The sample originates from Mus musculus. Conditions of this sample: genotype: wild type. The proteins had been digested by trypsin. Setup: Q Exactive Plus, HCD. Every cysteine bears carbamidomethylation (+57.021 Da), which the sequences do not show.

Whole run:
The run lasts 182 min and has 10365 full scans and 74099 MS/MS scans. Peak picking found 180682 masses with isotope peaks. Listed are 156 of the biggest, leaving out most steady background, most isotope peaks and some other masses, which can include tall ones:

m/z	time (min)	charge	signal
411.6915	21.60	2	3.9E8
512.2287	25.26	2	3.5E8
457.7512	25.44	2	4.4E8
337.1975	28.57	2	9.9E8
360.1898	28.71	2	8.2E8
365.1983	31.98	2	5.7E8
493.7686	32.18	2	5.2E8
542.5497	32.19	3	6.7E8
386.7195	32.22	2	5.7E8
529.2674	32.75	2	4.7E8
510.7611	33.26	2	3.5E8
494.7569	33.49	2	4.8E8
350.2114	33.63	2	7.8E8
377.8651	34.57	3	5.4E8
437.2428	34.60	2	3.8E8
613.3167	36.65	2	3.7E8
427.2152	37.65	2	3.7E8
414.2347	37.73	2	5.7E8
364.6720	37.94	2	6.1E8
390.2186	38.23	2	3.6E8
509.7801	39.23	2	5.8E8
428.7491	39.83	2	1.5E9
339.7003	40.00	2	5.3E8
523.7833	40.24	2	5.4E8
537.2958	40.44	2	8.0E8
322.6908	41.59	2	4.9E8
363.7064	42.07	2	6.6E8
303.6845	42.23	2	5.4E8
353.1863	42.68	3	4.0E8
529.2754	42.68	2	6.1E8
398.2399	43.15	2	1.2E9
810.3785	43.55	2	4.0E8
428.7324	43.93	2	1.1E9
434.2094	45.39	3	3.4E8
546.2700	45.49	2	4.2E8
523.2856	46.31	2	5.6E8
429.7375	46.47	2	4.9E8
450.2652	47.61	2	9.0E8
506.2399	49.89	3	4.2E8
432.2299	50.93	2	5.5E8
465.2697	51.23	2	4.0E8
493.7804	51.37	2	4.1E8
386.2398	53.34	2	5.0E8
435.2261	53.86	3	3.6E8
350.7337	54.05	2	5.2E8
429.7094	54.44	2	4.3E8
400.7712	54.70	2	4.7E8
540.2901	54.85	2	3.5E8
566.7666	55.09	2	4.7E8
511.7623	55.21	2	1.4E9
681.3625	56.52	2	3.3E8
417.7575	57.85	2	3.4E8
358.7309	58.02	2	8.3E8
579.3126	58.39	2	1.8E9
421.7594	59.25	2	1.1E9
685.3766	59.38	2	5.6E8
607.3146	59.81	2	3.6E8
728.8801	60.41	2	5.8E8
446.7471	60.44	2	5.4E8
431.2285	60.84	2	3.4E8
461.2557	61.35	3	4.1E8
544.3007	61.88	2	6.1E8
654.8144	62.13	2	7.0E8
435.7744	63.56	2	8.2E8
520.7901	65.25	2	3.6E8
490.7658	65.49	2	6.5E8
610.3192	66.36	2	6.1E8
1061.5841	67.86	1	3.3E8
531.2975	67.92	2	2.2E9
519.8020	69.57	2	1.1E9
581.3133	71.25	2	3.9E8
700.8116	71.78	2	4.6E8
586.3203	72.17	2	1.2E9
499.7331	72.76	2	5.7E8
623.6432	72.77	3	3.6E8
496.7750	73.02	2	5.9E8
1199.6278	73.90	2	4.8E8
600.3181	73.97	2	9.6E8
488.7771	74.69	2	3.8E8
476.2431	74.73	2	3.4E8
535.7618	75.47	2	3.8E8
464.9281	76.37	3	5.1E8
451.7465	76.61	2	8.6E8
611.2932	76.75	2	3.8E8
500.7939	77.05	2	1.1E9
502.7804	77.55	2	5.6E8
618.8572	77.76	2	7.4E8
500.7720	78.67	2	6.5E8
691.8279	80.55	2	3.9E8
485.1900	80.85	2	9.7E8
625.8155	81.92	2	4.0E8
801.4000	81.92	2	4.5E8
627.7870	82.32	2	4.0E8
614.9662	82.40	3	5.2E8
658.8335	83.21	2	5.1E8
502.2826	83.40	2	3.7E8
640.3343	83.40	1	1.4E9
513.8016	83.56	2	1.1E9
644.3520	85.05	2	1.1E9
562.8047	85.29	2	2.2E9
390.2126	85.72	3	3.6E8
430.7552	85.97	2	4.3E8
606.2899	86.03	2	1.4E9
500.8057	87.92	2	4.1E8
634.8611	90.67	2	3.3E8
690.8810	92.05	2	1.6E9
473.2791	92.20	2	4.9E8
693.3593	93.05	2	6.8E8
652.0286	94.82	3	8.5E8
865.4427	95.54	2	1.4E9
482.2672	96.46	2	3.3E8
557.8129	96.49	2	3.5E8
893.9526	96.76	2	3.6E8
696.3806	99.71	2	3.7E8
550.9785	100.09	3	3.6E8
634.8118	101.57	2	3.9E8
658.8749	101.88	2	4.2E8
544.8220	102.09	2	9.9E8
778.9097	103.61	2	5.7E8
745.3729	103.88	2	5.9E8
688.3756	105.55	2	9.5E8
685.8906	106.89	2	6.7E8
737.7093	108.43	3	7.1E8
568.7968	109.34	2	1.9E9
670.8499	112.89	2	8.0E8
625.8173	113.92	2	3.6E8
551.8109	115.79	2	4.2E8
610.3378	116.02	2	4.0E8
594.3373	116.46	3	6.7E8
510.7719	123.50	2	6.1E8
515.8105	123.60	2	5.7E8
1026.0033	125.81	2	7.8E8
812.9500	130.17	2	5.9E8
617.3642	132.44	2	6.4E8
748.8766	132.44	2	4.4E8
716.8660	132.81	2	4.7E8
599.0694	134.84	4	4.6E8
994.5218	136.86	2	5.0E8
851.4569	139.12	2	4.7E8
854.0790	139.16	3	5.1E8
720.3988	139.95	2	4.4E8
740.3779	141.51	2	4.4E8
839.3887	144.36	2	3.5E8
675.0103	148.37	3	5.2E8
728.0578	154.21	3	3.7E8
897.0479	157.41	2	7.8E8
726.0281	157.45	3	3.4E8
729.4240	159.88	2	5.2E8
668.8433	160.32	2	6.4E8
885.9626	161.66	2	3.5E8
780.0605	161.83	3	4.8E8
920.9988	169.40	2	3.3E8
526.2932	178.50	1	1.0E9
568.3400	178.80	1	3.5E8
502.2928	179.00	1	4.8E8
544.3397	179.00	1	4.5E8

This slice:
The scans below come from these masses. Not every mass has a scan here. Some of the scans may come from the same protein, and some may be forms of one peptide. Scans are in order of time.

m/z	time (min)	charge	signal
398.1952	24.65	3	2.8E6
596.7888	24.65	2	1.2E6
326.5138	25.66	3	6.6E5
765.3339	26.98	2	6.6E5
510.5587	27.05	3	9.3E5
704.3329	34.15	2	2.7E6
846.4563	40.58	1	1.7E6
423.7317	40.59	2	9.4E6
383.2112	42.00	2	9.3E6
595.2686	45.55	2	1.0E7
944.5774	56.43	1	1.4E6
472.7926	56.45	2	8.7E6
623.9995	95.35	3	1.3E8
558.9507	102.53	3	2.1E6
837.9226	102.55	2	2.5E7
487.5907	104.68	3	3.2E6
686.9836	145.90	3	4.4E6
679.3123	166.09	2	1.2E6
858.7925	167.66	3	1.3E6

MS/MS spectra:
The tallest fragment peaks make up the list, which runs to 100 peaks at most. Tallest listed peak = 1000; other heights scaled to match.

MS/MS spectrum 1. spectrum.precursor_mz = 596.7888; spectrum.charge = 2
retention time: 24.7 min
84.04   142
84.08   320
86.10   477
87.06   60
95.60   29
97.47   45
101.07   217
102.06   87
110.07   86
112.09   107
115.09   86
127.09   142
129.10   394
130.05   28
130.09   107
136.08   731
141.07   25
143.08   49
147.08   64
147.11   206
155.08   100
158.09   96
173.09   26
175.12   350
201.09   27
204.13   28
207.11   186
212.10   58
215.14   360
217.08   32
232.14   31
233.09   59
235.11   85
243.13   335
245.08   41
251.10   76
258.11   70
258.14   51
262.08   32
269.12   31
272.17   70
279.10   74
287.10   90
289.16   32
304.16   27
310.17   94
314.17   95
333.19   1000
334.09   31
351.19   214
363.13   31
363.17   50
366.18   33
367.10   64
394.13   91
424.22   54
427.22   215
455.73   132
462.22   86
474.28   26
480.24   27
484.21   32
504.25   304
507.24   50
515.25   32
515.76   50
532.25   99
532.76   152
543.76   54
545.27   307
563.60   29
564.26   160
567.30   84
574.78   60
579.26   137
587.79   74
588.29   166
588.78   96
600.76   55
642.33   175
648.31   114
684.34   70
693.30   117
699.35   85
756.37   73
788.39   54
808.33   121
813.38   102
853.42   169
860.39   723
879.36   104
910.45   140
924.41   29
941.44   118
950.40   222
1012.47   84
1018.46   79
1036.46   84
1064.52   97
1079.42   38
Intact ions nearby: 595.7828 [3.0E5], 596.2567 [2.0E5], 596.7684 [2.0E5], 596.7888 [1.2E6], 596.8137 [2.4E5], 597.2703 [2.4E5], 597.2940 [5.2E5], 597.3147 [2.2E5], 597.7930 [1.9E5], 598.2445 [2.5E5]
Peaks accounted for: 175.12 y1, 232.14 y2, 333.19 y3, 545.27 y5, 351.19 y6++, 515.25 y9++, 235.11 b2, 363.17 b3, 648.31 b5, 860.39 b7, 1018.46 b9, 158.09 y1-NH3, 684.34 y6-NH3, 813.38 y7-NH3, 941.44 y8-NH3, 1012.47 y9-NH3, 207.11 a2, 84.04 Imm-E-H2O, 101.07 Imm-Q, 102.06 Imm-E, 112.09 Imm-R-NH3, 136.08 Imm-Y
Leading candidate: YAQERPDTGR, probability 99%
From: Voltage-dependent P/Q-type calcium channel subunit alpha-1A (Cacna1a, P97445)

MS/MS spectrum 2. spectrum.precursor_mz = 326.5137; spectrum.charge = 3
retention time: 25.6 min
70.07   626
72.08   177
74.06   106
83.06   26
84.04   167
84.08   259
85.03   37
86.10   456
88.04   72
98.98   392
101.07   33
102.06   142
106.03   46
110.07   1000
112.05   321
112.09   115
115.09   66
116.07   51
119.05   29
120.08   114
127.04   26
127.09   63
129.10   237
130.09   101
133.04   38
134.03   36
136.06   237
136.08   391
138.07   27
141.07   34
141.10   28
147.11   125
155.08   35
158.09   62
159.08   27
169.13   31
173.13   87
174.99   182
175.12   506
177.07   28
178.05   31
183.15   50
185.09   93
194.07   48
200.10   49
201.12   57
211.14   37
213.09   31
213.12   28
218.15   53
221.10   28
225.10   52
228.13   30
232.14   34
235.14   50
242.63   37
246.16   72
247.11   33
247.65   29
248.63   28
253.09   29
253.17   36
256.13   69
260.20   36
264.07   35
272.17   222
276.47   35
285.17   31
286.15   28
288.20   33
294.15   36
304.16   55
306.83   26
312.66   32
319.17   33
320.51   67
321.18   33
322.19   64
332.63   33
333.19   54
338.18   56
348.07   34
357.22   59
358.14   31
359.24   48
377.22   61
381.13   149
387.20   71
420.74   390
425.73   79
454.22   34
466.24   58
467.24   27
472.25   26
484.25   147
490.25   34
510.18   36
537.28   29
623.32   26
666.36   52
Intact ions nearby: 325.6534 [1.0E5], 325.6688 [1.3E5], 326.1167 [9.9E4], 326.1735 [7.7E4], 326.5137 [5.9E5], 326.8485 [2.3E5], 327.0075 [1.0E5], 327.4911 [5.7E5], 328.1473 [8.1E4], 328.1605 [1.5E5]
Peaks accounted for: 175.12 y1, 387.20 y3, 484.25 y4, 242.63 y4++, 377.22 y6++, 420.74 y7++, 225.10 b2, 338.18 b3, 247.65 b4++, 158.09 y1-NH3, 466.24 y4-H2O, 623.32 y5-NH3, 320.51 precursor-H2O+++, 357.22 SLR internal, 70.07 Imm-P, 86.10 Imm-L/I, 88.04 Imm-D, 110.07 Imm-H, 112.09 Imm-R-NH3
Leading candidate: HSLRPPDR, probability 99%
From: Synaptotagmin-5 (Syt5, Q9R0N5)

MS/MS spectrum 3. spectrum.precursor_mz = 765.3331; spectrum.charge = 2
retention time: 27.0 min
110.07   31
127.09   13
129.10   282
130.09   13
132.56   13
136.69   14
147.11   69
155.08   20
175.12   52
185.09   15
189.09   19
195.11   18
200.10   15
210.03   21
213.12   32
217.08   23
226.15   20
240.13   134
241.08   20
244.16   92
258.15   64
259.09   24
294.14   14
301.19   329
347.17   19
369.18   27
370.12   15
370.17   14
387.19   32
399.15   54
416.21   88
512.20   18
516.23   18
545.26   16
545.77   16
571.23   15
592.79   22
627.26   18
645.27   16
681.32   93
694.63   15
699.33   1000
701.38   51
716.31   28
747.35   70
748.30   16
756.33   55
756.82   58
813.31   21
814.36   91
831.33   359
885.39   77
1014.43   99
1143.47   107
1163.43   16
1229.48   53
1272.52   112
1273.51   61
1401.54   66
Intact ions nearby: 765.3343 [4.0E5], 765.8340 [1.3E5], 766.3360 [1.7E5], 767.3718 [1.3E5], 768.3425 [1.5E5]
Peaks accounted for: 147.11 y1, 244.16 y2, 301.19 y3, 416.21 y4, 545.26 y5, 699.33 y7, 814.36 y8, 885.39 y9, 1014.43 y10, 1143.47 y11, 1272.52 y12, 258.15 b2, 387.19 b3, 516.23 b4, 645.27 b5, 716.31 b6, 831.33 b7, 1229.48 b11, 129.10 y1-H2O, 130.09 y1-NH3, 226.15 y2-H2O, 681.32 y7-H2O, 240.13 b2-H2O, 369.18 b3-H2O, 627.26 b5-H2O, 756.33 precursor-H2O++, 756.82 precursor-NH3++, 127.09 PG-CO internal, 155.08 PG internal, 241.08 EE-H2O internal, 259.09 EE internal, 399.15 DPGE internal
Leading candidate: KEEEEADPGEDGPK, probability 99%
From: Voltage-dependent P/Q-type calcium channel subunit alpha-1A (Cacna1a, P97445)

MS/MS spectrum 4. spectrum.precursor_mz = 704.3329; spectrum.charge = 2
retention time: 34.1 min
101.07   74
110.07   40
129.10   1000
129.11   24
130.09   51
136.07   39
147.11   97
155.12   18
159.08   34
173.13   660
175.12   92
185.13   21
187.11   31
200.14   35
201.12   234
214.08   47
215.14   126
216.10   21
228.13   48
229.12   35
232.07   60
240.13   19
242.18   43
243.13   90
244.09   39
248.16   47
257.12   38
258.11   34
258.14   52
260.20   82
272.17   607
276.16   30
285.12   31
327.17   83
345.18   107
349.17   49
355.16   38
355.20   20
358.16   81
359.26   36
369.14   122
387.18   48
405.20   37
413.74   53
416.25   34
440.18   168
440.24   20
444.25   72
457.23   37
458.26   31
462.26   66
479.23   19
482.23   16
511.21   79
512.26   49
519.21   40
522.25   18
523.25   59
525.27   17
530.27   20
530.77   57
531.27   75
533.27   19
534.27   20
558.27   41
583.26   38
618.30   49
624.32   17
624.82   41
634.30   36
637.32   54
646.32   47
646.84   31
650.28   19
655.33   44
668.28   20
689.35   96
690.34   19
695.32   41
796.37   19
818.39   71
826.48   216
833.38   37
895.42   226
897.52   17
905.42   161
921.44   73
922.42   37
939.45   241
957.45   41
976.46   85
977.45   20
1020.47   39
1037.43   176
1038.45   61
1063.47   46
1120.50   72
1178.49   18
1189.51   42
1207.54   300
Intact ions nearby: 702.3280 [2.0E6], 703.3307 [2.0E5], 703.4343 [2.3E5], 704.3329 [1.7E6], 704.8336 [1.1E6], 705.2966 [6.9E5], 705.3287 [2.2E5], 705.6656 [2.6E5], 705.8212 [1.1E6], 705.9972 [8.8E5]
Peaks accounted for: 147.11 y1, 276.16 y2, 405.20 y3, 618.30 y5, 689.35 y6, 818.39 y7, 905.42 y8, 976.46 y9, 1120.50 y11, 1207.54 y12, 201.12 b2, 345.18 b4, 129.10 y1-H2O, 130.09 y1-NH3, 258.14 y2-H2O, 387.18 y3-H2O, 327.17 b4-H2O, 173.13 a2, 695.32 precursor-H2O++, 216.10 GSA internal, 358.16 VEE internal
Leading candidate: TVSGSASEANVEEK, probability 99%
From: Unconventional myosin-Va (Myo5a, Q99104)

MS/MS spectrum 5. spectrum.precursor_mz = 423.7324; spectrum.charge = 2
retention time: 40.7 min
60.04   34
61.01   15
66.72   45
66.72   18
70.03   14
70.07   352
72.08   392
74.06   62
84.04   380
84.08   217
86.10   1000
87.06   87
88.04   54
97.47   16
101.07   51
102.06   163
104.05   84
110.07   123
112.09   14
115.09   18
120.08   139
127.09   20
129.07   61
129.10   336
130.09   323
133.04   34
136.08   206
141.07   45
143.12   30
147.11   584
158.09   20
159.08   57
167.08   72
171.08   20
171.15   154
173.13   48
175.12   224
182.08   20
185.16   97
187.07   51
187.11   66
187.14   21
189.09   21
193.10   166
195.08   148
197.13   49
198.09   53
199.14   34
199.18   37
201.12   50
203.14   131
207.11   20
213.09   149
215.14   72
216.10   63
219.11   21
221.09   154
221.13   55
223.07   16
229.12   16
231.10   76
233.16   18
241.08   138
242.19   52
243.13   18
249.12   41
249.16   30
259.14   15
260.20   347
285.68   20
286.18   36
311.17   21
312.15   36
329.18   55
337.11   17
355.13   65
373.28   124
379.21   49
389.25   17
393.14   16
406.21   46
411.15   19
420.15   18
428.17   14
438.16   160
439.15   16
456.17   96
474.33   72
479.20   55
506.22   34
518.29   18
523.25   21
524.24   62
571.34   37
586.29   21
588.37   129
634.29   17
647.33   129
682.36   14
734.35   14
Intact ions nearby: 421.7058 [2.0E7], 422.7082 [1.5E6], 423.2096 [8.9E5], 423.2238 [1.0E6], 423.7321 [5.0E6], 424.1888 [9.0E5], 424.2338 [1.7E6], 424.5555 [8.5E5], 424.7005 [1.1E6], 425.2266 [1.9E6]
Peaks accounted for: 147.11 y1, 260.20 y2, 373.28 y3, 474.33 y4, 588.37 y5, 129.10 y1-H2O, 130.09 y1-NH3, 242.19 y2-H2O, 571.34 y5-NH3, 285.68 y5-H2O++, 286.18 y5-NH3++, 241.08 b2-H2O, 355.13 b3-H2O, 456.17 b4-H2O, 102.06 a1, 231.10 a2, 311.17 NTL-H2O internal, 329.18 NTL internal, 74.06 Imm-T, 84.04 Imm-E-H2O, 84.08 Imm-K-NH3, 86.10 Imm-L/I, 87.06 Imm-N
Leading candidate: EENTLLK, probability 99%
From: Unconventional myosin-Va (Myo5a, Q99104)

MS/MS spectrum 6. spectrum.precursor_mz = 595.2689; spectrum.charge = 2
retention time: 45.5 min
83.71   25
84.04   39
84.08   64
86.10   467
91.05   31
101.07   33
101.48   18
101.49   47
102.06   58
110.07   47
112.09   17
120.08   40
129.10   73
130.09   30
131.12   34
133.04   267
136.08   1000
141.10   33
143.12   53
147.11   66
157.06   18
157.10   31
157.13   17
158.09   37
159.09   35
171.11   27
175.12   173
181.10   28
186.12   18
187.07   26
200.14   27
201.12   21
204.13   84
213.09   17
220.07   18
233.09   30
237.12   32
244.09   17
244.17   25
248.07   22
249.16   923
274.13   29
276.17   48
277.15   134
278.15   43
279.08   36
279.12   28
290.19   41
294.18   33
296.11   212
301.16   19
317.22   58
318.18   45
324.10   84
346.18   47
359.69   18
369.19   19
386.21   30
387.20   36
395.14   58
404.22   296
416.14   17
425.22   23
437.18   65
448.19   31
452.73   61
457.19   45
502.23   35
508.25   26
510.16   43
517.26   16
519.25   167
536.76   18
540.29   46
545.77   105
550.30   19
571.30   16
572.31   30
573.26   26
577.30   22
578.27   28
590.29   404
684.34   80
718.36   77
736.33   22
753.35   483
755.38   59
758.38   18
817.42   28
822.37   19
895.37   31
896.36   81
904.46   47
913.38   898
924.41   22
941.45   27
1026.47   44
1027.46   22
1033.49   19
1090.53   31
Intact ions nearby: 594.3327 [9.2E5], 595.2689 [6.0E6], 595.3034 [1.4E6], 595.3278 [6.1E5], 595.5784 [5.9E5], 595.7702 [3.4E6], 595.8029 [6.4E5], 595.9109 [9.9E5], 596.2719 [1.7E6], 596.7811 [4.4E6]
Peaks accounted for: 175.12 y1, 276.17 y2, 404.22 y3, 519.25 y4, 590.29 y5, 753.35 y6, 913.38 y7, 457.19 y7++, 1026.47 y8, 277.15 b2, 437.18 b3, 158.09 y1-NH3, 386.21 y3-H2O, 387.20 y3-NH3, 502.23 y4-NH3, 573.26 y5-NH3, 736.33 y6-NH3, 895.37 y7-H2O, 448.19 y7-H2O++, 896.36 b7-H2O, 249.16 a2, 187.07 AD internal, 244.09 DQ internal, 296.11 CY-CO internal, 324.10 CY internal, 395.14 CYA internal, 510.16 CYAD internal, 84.04 Imm-Q-NH3, 86.10 Imm-L/I, 101.07 Imm-Q, 112.09 Imm-R-NH3, 133.04 Imm-C(cam), 136.08 Imm-Y
Leading candidate: YICYADQTR, probability 99%
From: 5'-nucleotidase domain-containing protein 3 (Nt5dc3, Q3UHB1)

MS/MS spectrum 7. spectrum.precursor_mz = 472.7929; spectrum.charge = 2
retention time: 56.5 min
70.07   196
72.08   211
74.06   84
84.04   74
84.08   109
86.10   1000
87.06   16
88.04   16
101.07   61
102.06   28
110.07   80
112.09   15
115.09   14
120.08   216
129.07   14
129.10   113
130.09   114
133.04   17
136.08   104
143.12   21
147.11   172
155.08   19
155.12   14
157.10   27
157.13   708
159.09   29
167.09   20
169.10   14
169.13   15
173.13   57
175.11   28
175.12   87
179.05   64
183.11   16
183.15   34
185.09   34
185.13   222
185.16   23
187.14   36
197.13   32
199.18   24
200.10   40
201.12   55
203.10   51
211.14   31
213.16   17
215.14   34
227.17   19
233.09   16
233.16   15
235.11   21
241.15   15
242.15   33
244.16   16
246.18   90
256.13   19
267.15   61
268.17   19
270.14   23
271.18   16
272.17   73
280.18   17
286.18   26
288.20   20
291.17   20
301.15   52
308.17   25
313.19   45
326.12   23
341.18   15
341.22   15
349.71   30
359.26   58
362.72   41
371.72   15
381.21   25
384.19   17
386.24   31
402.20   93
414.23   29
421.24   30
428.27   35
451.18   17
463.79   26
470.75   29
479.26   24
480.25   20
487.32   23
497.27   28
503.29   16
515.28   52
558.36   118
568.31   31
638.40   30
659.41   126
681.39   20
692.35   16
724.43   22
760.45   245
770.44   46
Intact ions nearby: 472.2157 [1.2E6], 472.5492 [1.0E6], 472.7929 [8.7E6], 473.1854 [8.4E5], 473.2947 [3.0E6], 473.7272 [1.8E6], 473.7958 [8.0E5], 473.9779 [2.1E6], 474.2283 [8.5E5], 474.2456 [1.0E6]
Peaks accounted for: 147.11 y1, 246.18 y2, 359.26 y3, 487.32 y4, 244.16 y4++, 558.36 y5, 659.41 y6, 760.45 y7, 185.13 b2, 286.18 b3, 129.10 y1-H2O, 130.09 y1-NH3, 371.72 y7-H2O++, 428.27 y8-H2O++, 268.17 b3-H2O, 568.31 b6-H2O, 681.39 b7-H2O, 157.13 a2, 463.79 precursor-H2O++, 175.11 TT-CO internal, 185.09 TT-H2O internal, 185.16 IV-CO internal, 187.14 LT-CO internal, 197.13 LT-H2O internal, 200.10 AQ internal, 203.10 TT internal, 213.16 IV internal, 215.14 LT internal, 242.15 QI internal, 301.15 TAQ internal, 313.19 AQI internal, 341.22 QIV internal, 402.20 TTAQ internal, 414.23 TAQI internal, 72.08 Imm-V, 74.06 Imm-T, 84.04 Imm-Q-NH3, 84.08 Imm-K-NH3, 86.10 Imm-L/I, 101.07 Imm-Q
Leading candidate: ALTTAQIVK, probability 99%
From: Unconventional myosin-Va (Myo5a, Q99104)

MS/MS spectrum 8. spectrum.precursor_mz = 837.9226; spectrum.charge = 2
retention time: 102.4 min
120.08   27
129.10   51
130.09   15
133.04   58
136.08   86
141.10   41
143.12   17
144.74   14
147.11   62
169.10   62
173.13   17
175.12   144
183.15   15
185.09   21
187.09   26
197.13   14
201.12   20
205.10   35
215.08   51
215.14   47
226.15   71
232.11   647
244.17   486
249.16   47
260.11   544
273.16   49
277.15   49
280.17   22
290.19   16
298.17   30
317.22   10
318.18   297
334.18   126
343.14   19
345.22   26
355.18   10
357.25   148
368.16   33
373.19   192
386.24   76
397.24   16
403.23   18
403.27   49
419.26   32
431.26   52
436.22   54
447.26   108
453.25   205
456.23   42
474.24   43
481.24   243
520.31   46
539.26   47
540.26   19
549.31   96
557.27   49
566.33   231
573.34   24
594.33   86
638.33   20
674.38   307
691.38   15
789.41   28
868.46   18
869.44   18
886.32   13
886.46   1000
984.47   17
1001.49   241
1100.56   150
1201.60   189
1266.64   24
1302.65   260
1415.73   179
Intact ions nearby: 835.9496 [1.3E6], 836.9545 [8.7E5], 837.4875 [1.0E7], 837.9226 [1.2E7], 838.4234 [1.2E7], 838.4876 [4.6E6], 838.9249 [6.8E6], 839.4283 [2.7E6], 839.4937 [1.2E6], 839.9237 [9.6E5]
Peaks accounted for: 175.12 y1, 403.23 y3, 573.34 y5, 674.38 y6, 789.41 y7, 886.46 y8, 1001.49 y9, 1100.56 y10, 1201.60 y11, 1302.65 y12, 1415.73 y13, 260.11 b2, 373.19 b3, 474.24 b4, 869.44 y8-NH3, 984.47 y9-NH3, 355.18 b3-H2O, 456.23 b4-H2O, 557.27 b5-H2O, 133.04 a1, 232.11 a2, 173.13 TV-CO internal, 197.13 LT-H2O internal, 201.12 TV internal, 215.14 LT internal
Leading candidate: CVLTTVDPDTGIIDR, probability 99%
From: Mitochondrial amidoxime reducing component 2 (Mtarc2, Q922Q1)

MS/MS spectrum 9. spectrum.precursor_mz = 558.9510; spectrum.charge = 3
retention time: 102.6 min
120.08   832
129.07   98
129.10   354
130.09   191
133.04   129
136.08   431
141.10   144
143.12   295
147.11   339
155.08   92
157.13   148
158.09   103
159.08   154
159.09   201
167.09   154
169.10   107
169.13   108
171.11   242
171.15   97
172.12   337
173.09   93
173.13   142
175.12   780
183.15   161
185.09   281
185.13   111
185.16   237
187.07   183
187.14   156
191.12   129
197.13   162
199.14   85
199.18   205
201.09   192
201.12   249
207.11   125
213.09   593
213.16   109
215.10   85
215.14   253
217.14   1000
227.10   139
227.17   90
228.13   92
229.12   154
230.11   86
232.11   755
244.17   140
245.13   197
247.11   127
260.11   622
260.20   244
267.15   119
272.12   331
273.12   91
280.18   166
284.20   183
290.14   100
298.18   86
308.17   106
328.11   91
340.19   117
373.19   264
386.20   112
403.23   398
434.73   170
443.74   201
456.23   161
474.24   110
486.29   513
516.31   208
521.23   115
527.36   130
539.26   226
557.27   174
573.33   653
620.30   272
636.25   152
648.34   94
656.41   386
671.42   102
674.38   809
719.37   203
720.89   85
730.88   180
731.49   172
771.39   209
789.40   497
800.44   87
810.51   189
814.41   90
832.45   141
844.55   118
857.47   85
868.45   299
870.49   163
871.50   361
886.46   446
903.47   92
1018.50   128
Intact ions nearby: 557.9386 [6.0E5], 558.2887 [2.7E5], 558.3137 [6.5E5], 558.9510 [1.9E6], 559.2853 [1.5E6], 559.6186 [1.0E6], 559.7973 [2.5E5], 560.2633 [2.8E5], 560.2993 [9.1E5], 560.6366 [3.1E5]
Same neutral mass as scan 8, at another charge and at about the same time. Recurring here: that scan's b3, b4, y1, y3, y5, y6, y7 and y8.
Peaks accounted for: 175.12 y1, 290.14 y2, 403.23 y3, 516.31 y4, 573.33 y5, 674.38 y6, 789.40 y7, 886.46 y8, 443.74 y8++, 260.11 b2, 373.19 b3, 474.24 b4, 158.09 y1-NH3, 273.12 y2-NH3, 386.20 y3-NH3, 771.39 y7-H2O, 868.45 y8-H2O, 434.73 y8-H2O++, 456.23 b4-H2O, 557.27 b5-H2O, 133.04 a1, 232.11 a2, 284.20 GII internal, 328.11 DPD internal
Leading candidate: CVLTTVDPDTGIIDR, probability 99%
From: Mitochondrial amidoxime reducing component 2 (Mtarc2, Q922Q1)

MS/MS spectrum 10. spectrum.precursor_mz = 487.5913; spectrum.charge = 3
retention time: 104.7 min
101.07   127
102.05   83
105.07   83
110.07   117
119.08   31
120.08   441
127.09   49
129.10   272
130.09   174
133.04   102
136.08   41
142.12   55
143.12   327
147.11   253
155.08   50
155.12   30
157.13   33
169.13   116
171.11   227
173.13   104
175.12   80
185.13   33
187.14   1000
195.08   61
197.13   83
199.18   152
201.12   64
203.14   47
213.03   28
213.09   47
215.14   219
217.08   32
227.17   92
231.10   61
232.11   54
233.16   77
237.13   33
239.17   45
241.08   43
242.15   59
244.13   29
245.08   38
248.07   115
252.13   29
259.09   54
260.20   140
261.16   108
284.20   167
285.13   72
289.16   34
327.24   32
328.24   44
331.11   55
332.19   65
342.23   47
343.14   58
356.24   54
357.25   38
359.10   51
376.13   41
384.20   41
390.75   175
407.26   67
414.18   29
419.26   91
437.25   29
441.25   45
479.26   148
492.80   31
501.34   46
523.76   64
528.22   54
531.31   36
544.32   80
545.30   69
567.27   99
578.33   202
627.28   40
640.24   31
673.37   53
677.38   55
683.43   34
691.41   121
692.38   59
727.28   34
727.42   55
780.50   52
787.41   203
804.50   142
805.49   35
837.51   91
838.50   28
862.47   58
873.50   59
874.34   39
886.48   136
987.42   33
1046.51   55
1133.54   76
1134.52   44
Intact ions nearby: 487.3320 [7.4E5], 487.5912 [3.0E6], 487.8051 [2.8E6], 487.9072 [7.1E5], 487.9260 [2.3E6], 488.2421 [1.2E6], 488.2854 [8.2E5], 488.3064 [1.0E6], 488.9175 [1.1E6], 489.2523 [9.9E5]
Peaks accounted for: 147.11 y1, 260.20 y2, 407.26 y3, 544.32 y4, 673.37 y5, 787.41 y6, 886.48 y7, 1046.51 y8, 523.76 y8++, 1133.54 y9, 567.27 y9++, 215.14 b2, 129.10 y1-H2O, 130.09 y1-NH3, 197.13 b2-H2O, 187.14 a2, 528.22 NEHF internal, 102.05 Imm-E, 110.07 Imm-H, 120.08 Imm-F, 133.04 Imm-C(cam)
Leading candidate: TLLSCVNEHFLK, probability 99%
From: 5'-nucleotidase domain-containing protein 3 (Nt5dc3, Q3UHB1)

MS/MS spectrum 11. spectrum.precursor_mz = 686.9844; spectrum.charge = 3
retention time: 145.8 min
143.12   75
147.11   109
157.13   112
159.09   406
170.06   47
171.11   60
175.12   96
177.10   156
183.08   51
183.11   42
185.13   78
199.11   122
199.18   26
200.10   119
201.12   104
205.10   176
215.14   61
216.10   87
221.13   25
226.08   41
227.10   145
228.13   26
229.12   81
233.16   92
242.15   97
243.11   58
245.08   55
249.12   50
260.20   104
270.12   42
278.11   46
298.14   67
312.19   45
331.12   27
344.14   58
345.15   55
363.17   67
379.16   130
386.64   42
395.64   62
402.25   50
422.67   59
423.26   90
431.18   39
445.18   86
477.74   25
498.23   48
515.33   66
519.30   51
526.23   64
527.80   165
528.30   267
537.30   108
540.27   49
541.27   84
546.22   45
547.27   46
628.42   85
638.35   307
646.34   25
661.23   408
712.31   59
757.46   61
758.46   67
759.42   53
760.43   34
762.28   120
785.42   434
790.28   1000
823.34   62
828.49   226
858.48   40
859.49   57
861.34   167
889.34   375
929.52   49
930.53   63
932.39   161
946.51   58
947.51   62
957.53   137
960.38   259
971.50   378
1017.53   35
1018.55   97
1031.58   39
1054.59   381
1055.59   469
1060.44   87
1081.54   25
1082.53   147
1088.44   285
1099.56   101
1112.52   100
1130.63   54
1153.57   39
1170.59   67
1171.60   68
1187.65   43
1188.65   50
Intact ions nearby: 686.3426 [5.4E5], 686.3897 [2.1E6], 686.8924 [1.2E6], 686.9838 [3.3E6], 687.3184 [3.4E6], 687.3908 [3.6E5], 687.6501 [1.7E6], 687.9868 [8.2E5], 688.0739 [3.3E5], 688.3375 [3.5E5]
Peaks accounted for: 147.11 y1, 260.20 y2, 423.26 y3, 537.30 y4, 638.35 y5, 785.42 y6, 971.50 y7, 1099.56 y8, 1170.59 y9, 661.23 b6, 331.12 b6++, 790.28 b7, 395.64 b7++, 889.34 b8, 445.18 b8++, 960.38 b9, 1088.44 b10, 519.30 y4-H2O, 477.74 y7-NH3++, 1081.54 y8-H2O, 1082.53 y8-NH3, 541.27 y8-H2O++, 1153.57 y9-NH3, 386.64 b7-H2O++, 762.28 a7, 932.39 a9, 1060.44 a10, 143.12 VA-CO internal, 171.11 VA internal, 200.10 AQ internal, 201.12 EV-CO internal, 216.10 TN internal, 221.13 FT-CO internal, 229.12 EV internal, 245.08 DE internal, 249.12 FT internal, 278.11 NY internal, 344.14 DEV internal, 345.15 FTN-H2O internal, 363.17 FTN internal, 379.16 TNY internal, 526.23 FTNY internal, 159.09 Imm-W, 1171.60 y9 isotope
Leading candidate: GRDCGDEVAQWFTNYLK, probability 99%
From: Mitochondrial amidoxime reducing component 2 (Mtarc2, Q922Q1)

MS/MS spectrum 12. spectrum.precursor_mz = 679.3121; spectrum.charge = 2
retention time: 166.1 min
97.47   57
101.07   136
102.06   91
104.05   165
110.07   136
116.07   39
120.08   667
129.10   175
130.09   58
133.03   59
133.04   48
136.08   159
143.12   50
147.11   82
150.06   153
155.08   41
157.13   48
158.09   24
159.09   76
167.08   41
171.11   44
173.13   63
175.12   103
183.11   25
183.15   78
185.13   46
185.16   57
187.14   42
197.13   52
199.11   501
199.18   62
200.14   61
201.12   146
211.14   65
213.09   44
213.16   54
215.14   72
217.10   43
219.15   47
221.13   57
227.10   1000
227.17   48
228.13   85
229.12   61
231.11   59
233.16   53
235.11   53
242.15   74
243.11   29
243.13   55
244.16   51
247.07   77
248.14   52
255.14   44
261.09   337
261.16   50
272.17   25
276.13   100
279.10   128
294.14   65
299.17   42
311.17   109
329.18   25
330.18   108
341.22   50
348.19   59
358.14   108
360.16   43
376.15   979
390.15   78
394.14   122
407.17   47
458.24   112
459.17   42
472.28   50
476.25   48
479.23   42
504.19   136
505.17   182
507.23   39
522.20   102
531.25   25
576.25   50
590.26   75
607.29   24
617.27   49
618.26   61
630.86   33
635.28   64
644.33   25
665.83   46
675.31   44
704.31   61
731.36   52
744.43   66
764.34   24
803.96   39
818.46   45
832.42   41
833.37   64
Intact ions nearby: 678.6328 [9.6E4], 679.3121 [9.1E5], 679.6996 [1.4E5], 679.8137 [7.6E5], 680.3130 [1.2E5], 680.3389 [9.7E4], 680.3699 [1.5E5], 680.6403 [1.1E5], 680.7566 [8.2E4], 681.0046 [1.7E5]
Peaks accounted for: 150.06 y1, 279.10 y2, 376.15 y3, 276.13 b2, 407.17 b3, 522.20 b4, 635.28 b5, 261.09 y2-H2O, 358.14 y3-H2O, 390.15 b3-NH3, 504.19 b4-H2O, 505.17 b4-NH3, 617.27 b5-H2O, 618.26 b5-NH3, 764.34 b6-H2O, 101.07 a1, 248.14 a2, 607.29 a5, 330.18 IFS-H2O internal, 348.19 IFS internal, 360.16 MDI internal, 394.14 FMD internal, 507.23 FMDI internal, 102.06 Imm-E, 104.05 Imm-M, 120.08 Imm-F
Leading candidate: QFMDIFSLPEM, probability 99%
From: 5'-nucleotidase domain-containing protein 3 (Nt5dc3, Q3UHB1)

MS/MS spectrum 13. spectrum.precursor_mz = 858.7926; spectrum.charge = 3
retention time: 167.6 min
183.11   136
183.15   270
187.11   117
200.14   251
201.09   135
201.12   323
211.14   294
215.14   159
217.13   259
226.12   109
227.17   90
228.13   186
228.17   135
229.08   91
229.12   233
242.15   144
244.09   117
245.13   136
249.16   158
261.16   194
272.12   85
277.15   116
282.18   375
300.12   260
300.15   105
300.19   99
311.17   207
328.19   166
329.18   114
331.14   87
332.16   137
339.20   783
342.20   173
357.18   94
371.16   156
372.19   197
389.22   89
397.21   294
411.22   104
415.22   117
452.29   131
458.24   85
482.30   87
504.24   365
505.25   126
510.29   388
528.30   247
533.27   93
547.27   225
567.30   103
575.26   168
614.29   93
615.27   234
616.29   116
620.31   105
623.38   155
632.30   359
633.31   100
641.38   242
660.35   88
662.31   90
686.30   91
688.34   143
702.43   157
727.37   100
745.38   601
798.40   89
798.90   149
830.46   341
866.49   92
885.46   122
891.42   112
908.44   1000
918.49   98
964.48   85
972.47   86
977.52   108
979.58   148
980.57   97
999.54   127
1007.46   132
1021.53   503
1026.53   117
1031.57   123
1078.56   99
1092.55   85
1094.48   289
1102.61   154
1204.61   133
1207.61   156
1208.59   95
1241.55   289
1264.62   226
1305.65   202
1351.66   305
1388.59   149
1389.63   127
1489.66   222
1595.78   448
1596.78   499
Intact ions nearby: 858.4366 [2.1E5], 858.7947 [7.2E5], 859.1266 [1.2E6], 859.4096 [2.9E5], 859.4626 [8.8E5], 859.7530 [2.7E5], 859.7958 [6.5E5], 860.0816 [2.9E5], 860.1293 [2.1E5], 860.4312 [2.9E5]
Peaks accounted for: 261.16 y2, 389.22 y3, 504.24 y4, 632.30 y5, 745.38 y6, 908.44 y7, 1021.53 y8, 1207.61 y9, 1264.62 y10, 1351.66 y11, 1595.78 y13, 798.40 y13++, 201.12 b2, 300.19 b3, 528.30 b5, 641.38 b6, 979.58 b9, 372.19 y3-NH3, 614.29 y5-H2O, 615.27 y5-NH3, 727.37 y6-H2O, 891.42 y7-NH3, 183.11 b2-H2O, 282.18 b3-H2O, 510.29 b5-H2O, 623.38 b6-H2O, 328.19 VLD internal, 331.14 SGW internal, 332.16 PFS internal, 339.20 PLQ internal, 342.20 LDL internal, 357.18 LQD internal, 415.22 SVLD internal, 452.29 LPLQ internal, 575.26 PFSGW internal, 688.34 PFSGWL internal, 1596.78 y13 isotope
Leading candidate: LSVLDLPLQPFSGWLYLQDQNK, probability 98%
From: Synaptotagmin-12 (Syt12, Q920N7)

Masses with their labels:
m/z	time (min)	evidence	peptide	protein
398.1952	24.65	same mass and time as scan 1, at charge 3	YAQERPDTGR	Cacna1a
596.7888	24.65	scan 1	YAQERPDTGR	Cacna1a
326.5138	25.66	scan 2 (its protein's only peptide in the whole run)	HSLRPPDR	Syt5 (rests on one peptide)
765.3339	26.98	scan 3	KEEEEADPGEDGPK	Cacna1a
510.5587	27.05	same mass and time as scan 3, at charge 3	KEEEEADPGEDGPK	Cacna1a
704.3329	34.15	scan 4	TVSGSASEANVEEK	Myo5a
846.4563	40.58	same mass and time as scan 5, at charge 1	EENTLLK	Myo5a
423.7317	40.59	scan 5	EENTLLK	Myo5a
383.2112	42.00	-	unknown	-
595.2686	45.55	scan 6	YICYADQTR	Nt5dc3
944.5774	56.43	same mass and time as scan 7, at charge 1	ALTTAQIVK	Myo5a
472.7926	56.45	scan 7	ALTTAQIVK	Myo5a
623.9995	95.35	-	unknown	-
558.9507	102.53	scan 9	CVLTTVDPDTGIIDR	Mtarc2
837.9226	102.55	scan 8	CVLTTVDPDTGIIDR	Mtarc2
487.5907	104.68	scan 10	TLLSCVNEHFLK	Nt5dc3
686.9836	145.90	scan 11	GRDCGDEVAQWFTNYLK	Mtarc2
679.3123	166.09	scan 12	QFMDIFSLPEM	Nt5dc3
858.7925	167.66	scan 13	LSVLDLPLQPFSGWLYLQDQNK	Syt12

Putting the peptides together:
- Scans 1 and 3: 2 peptides of Voltage-dependent P/Q-type calcium channel subunit alpha-1A (Cacna1a, P97445). These scans cover residues 1154-1167 and 2180-2189 of its 2368 residues.
- Scans 4, 5 and 7: 3 peptides of Unconventional myosin-Va (Myo5a, Q99104). These scans cover residues 182-195, 1029-1035 and 1771-1779 of its 1853 residues.
- Scans 6, 10 and 12: 3 peptides of 5'-nucleotidase domain-containing protein 3 (Nt5dc3, Q3UHB1). These scans cover residues 212-234 and 272-280 of its 546 residues.
- Scans 8, 9 and 11: 2 peptides of Mitochondrial amidoxime reducing component 2 (Mtarc2, Q922Q1). These scans cover residues 157-173 and 274-288 of its 338 residues.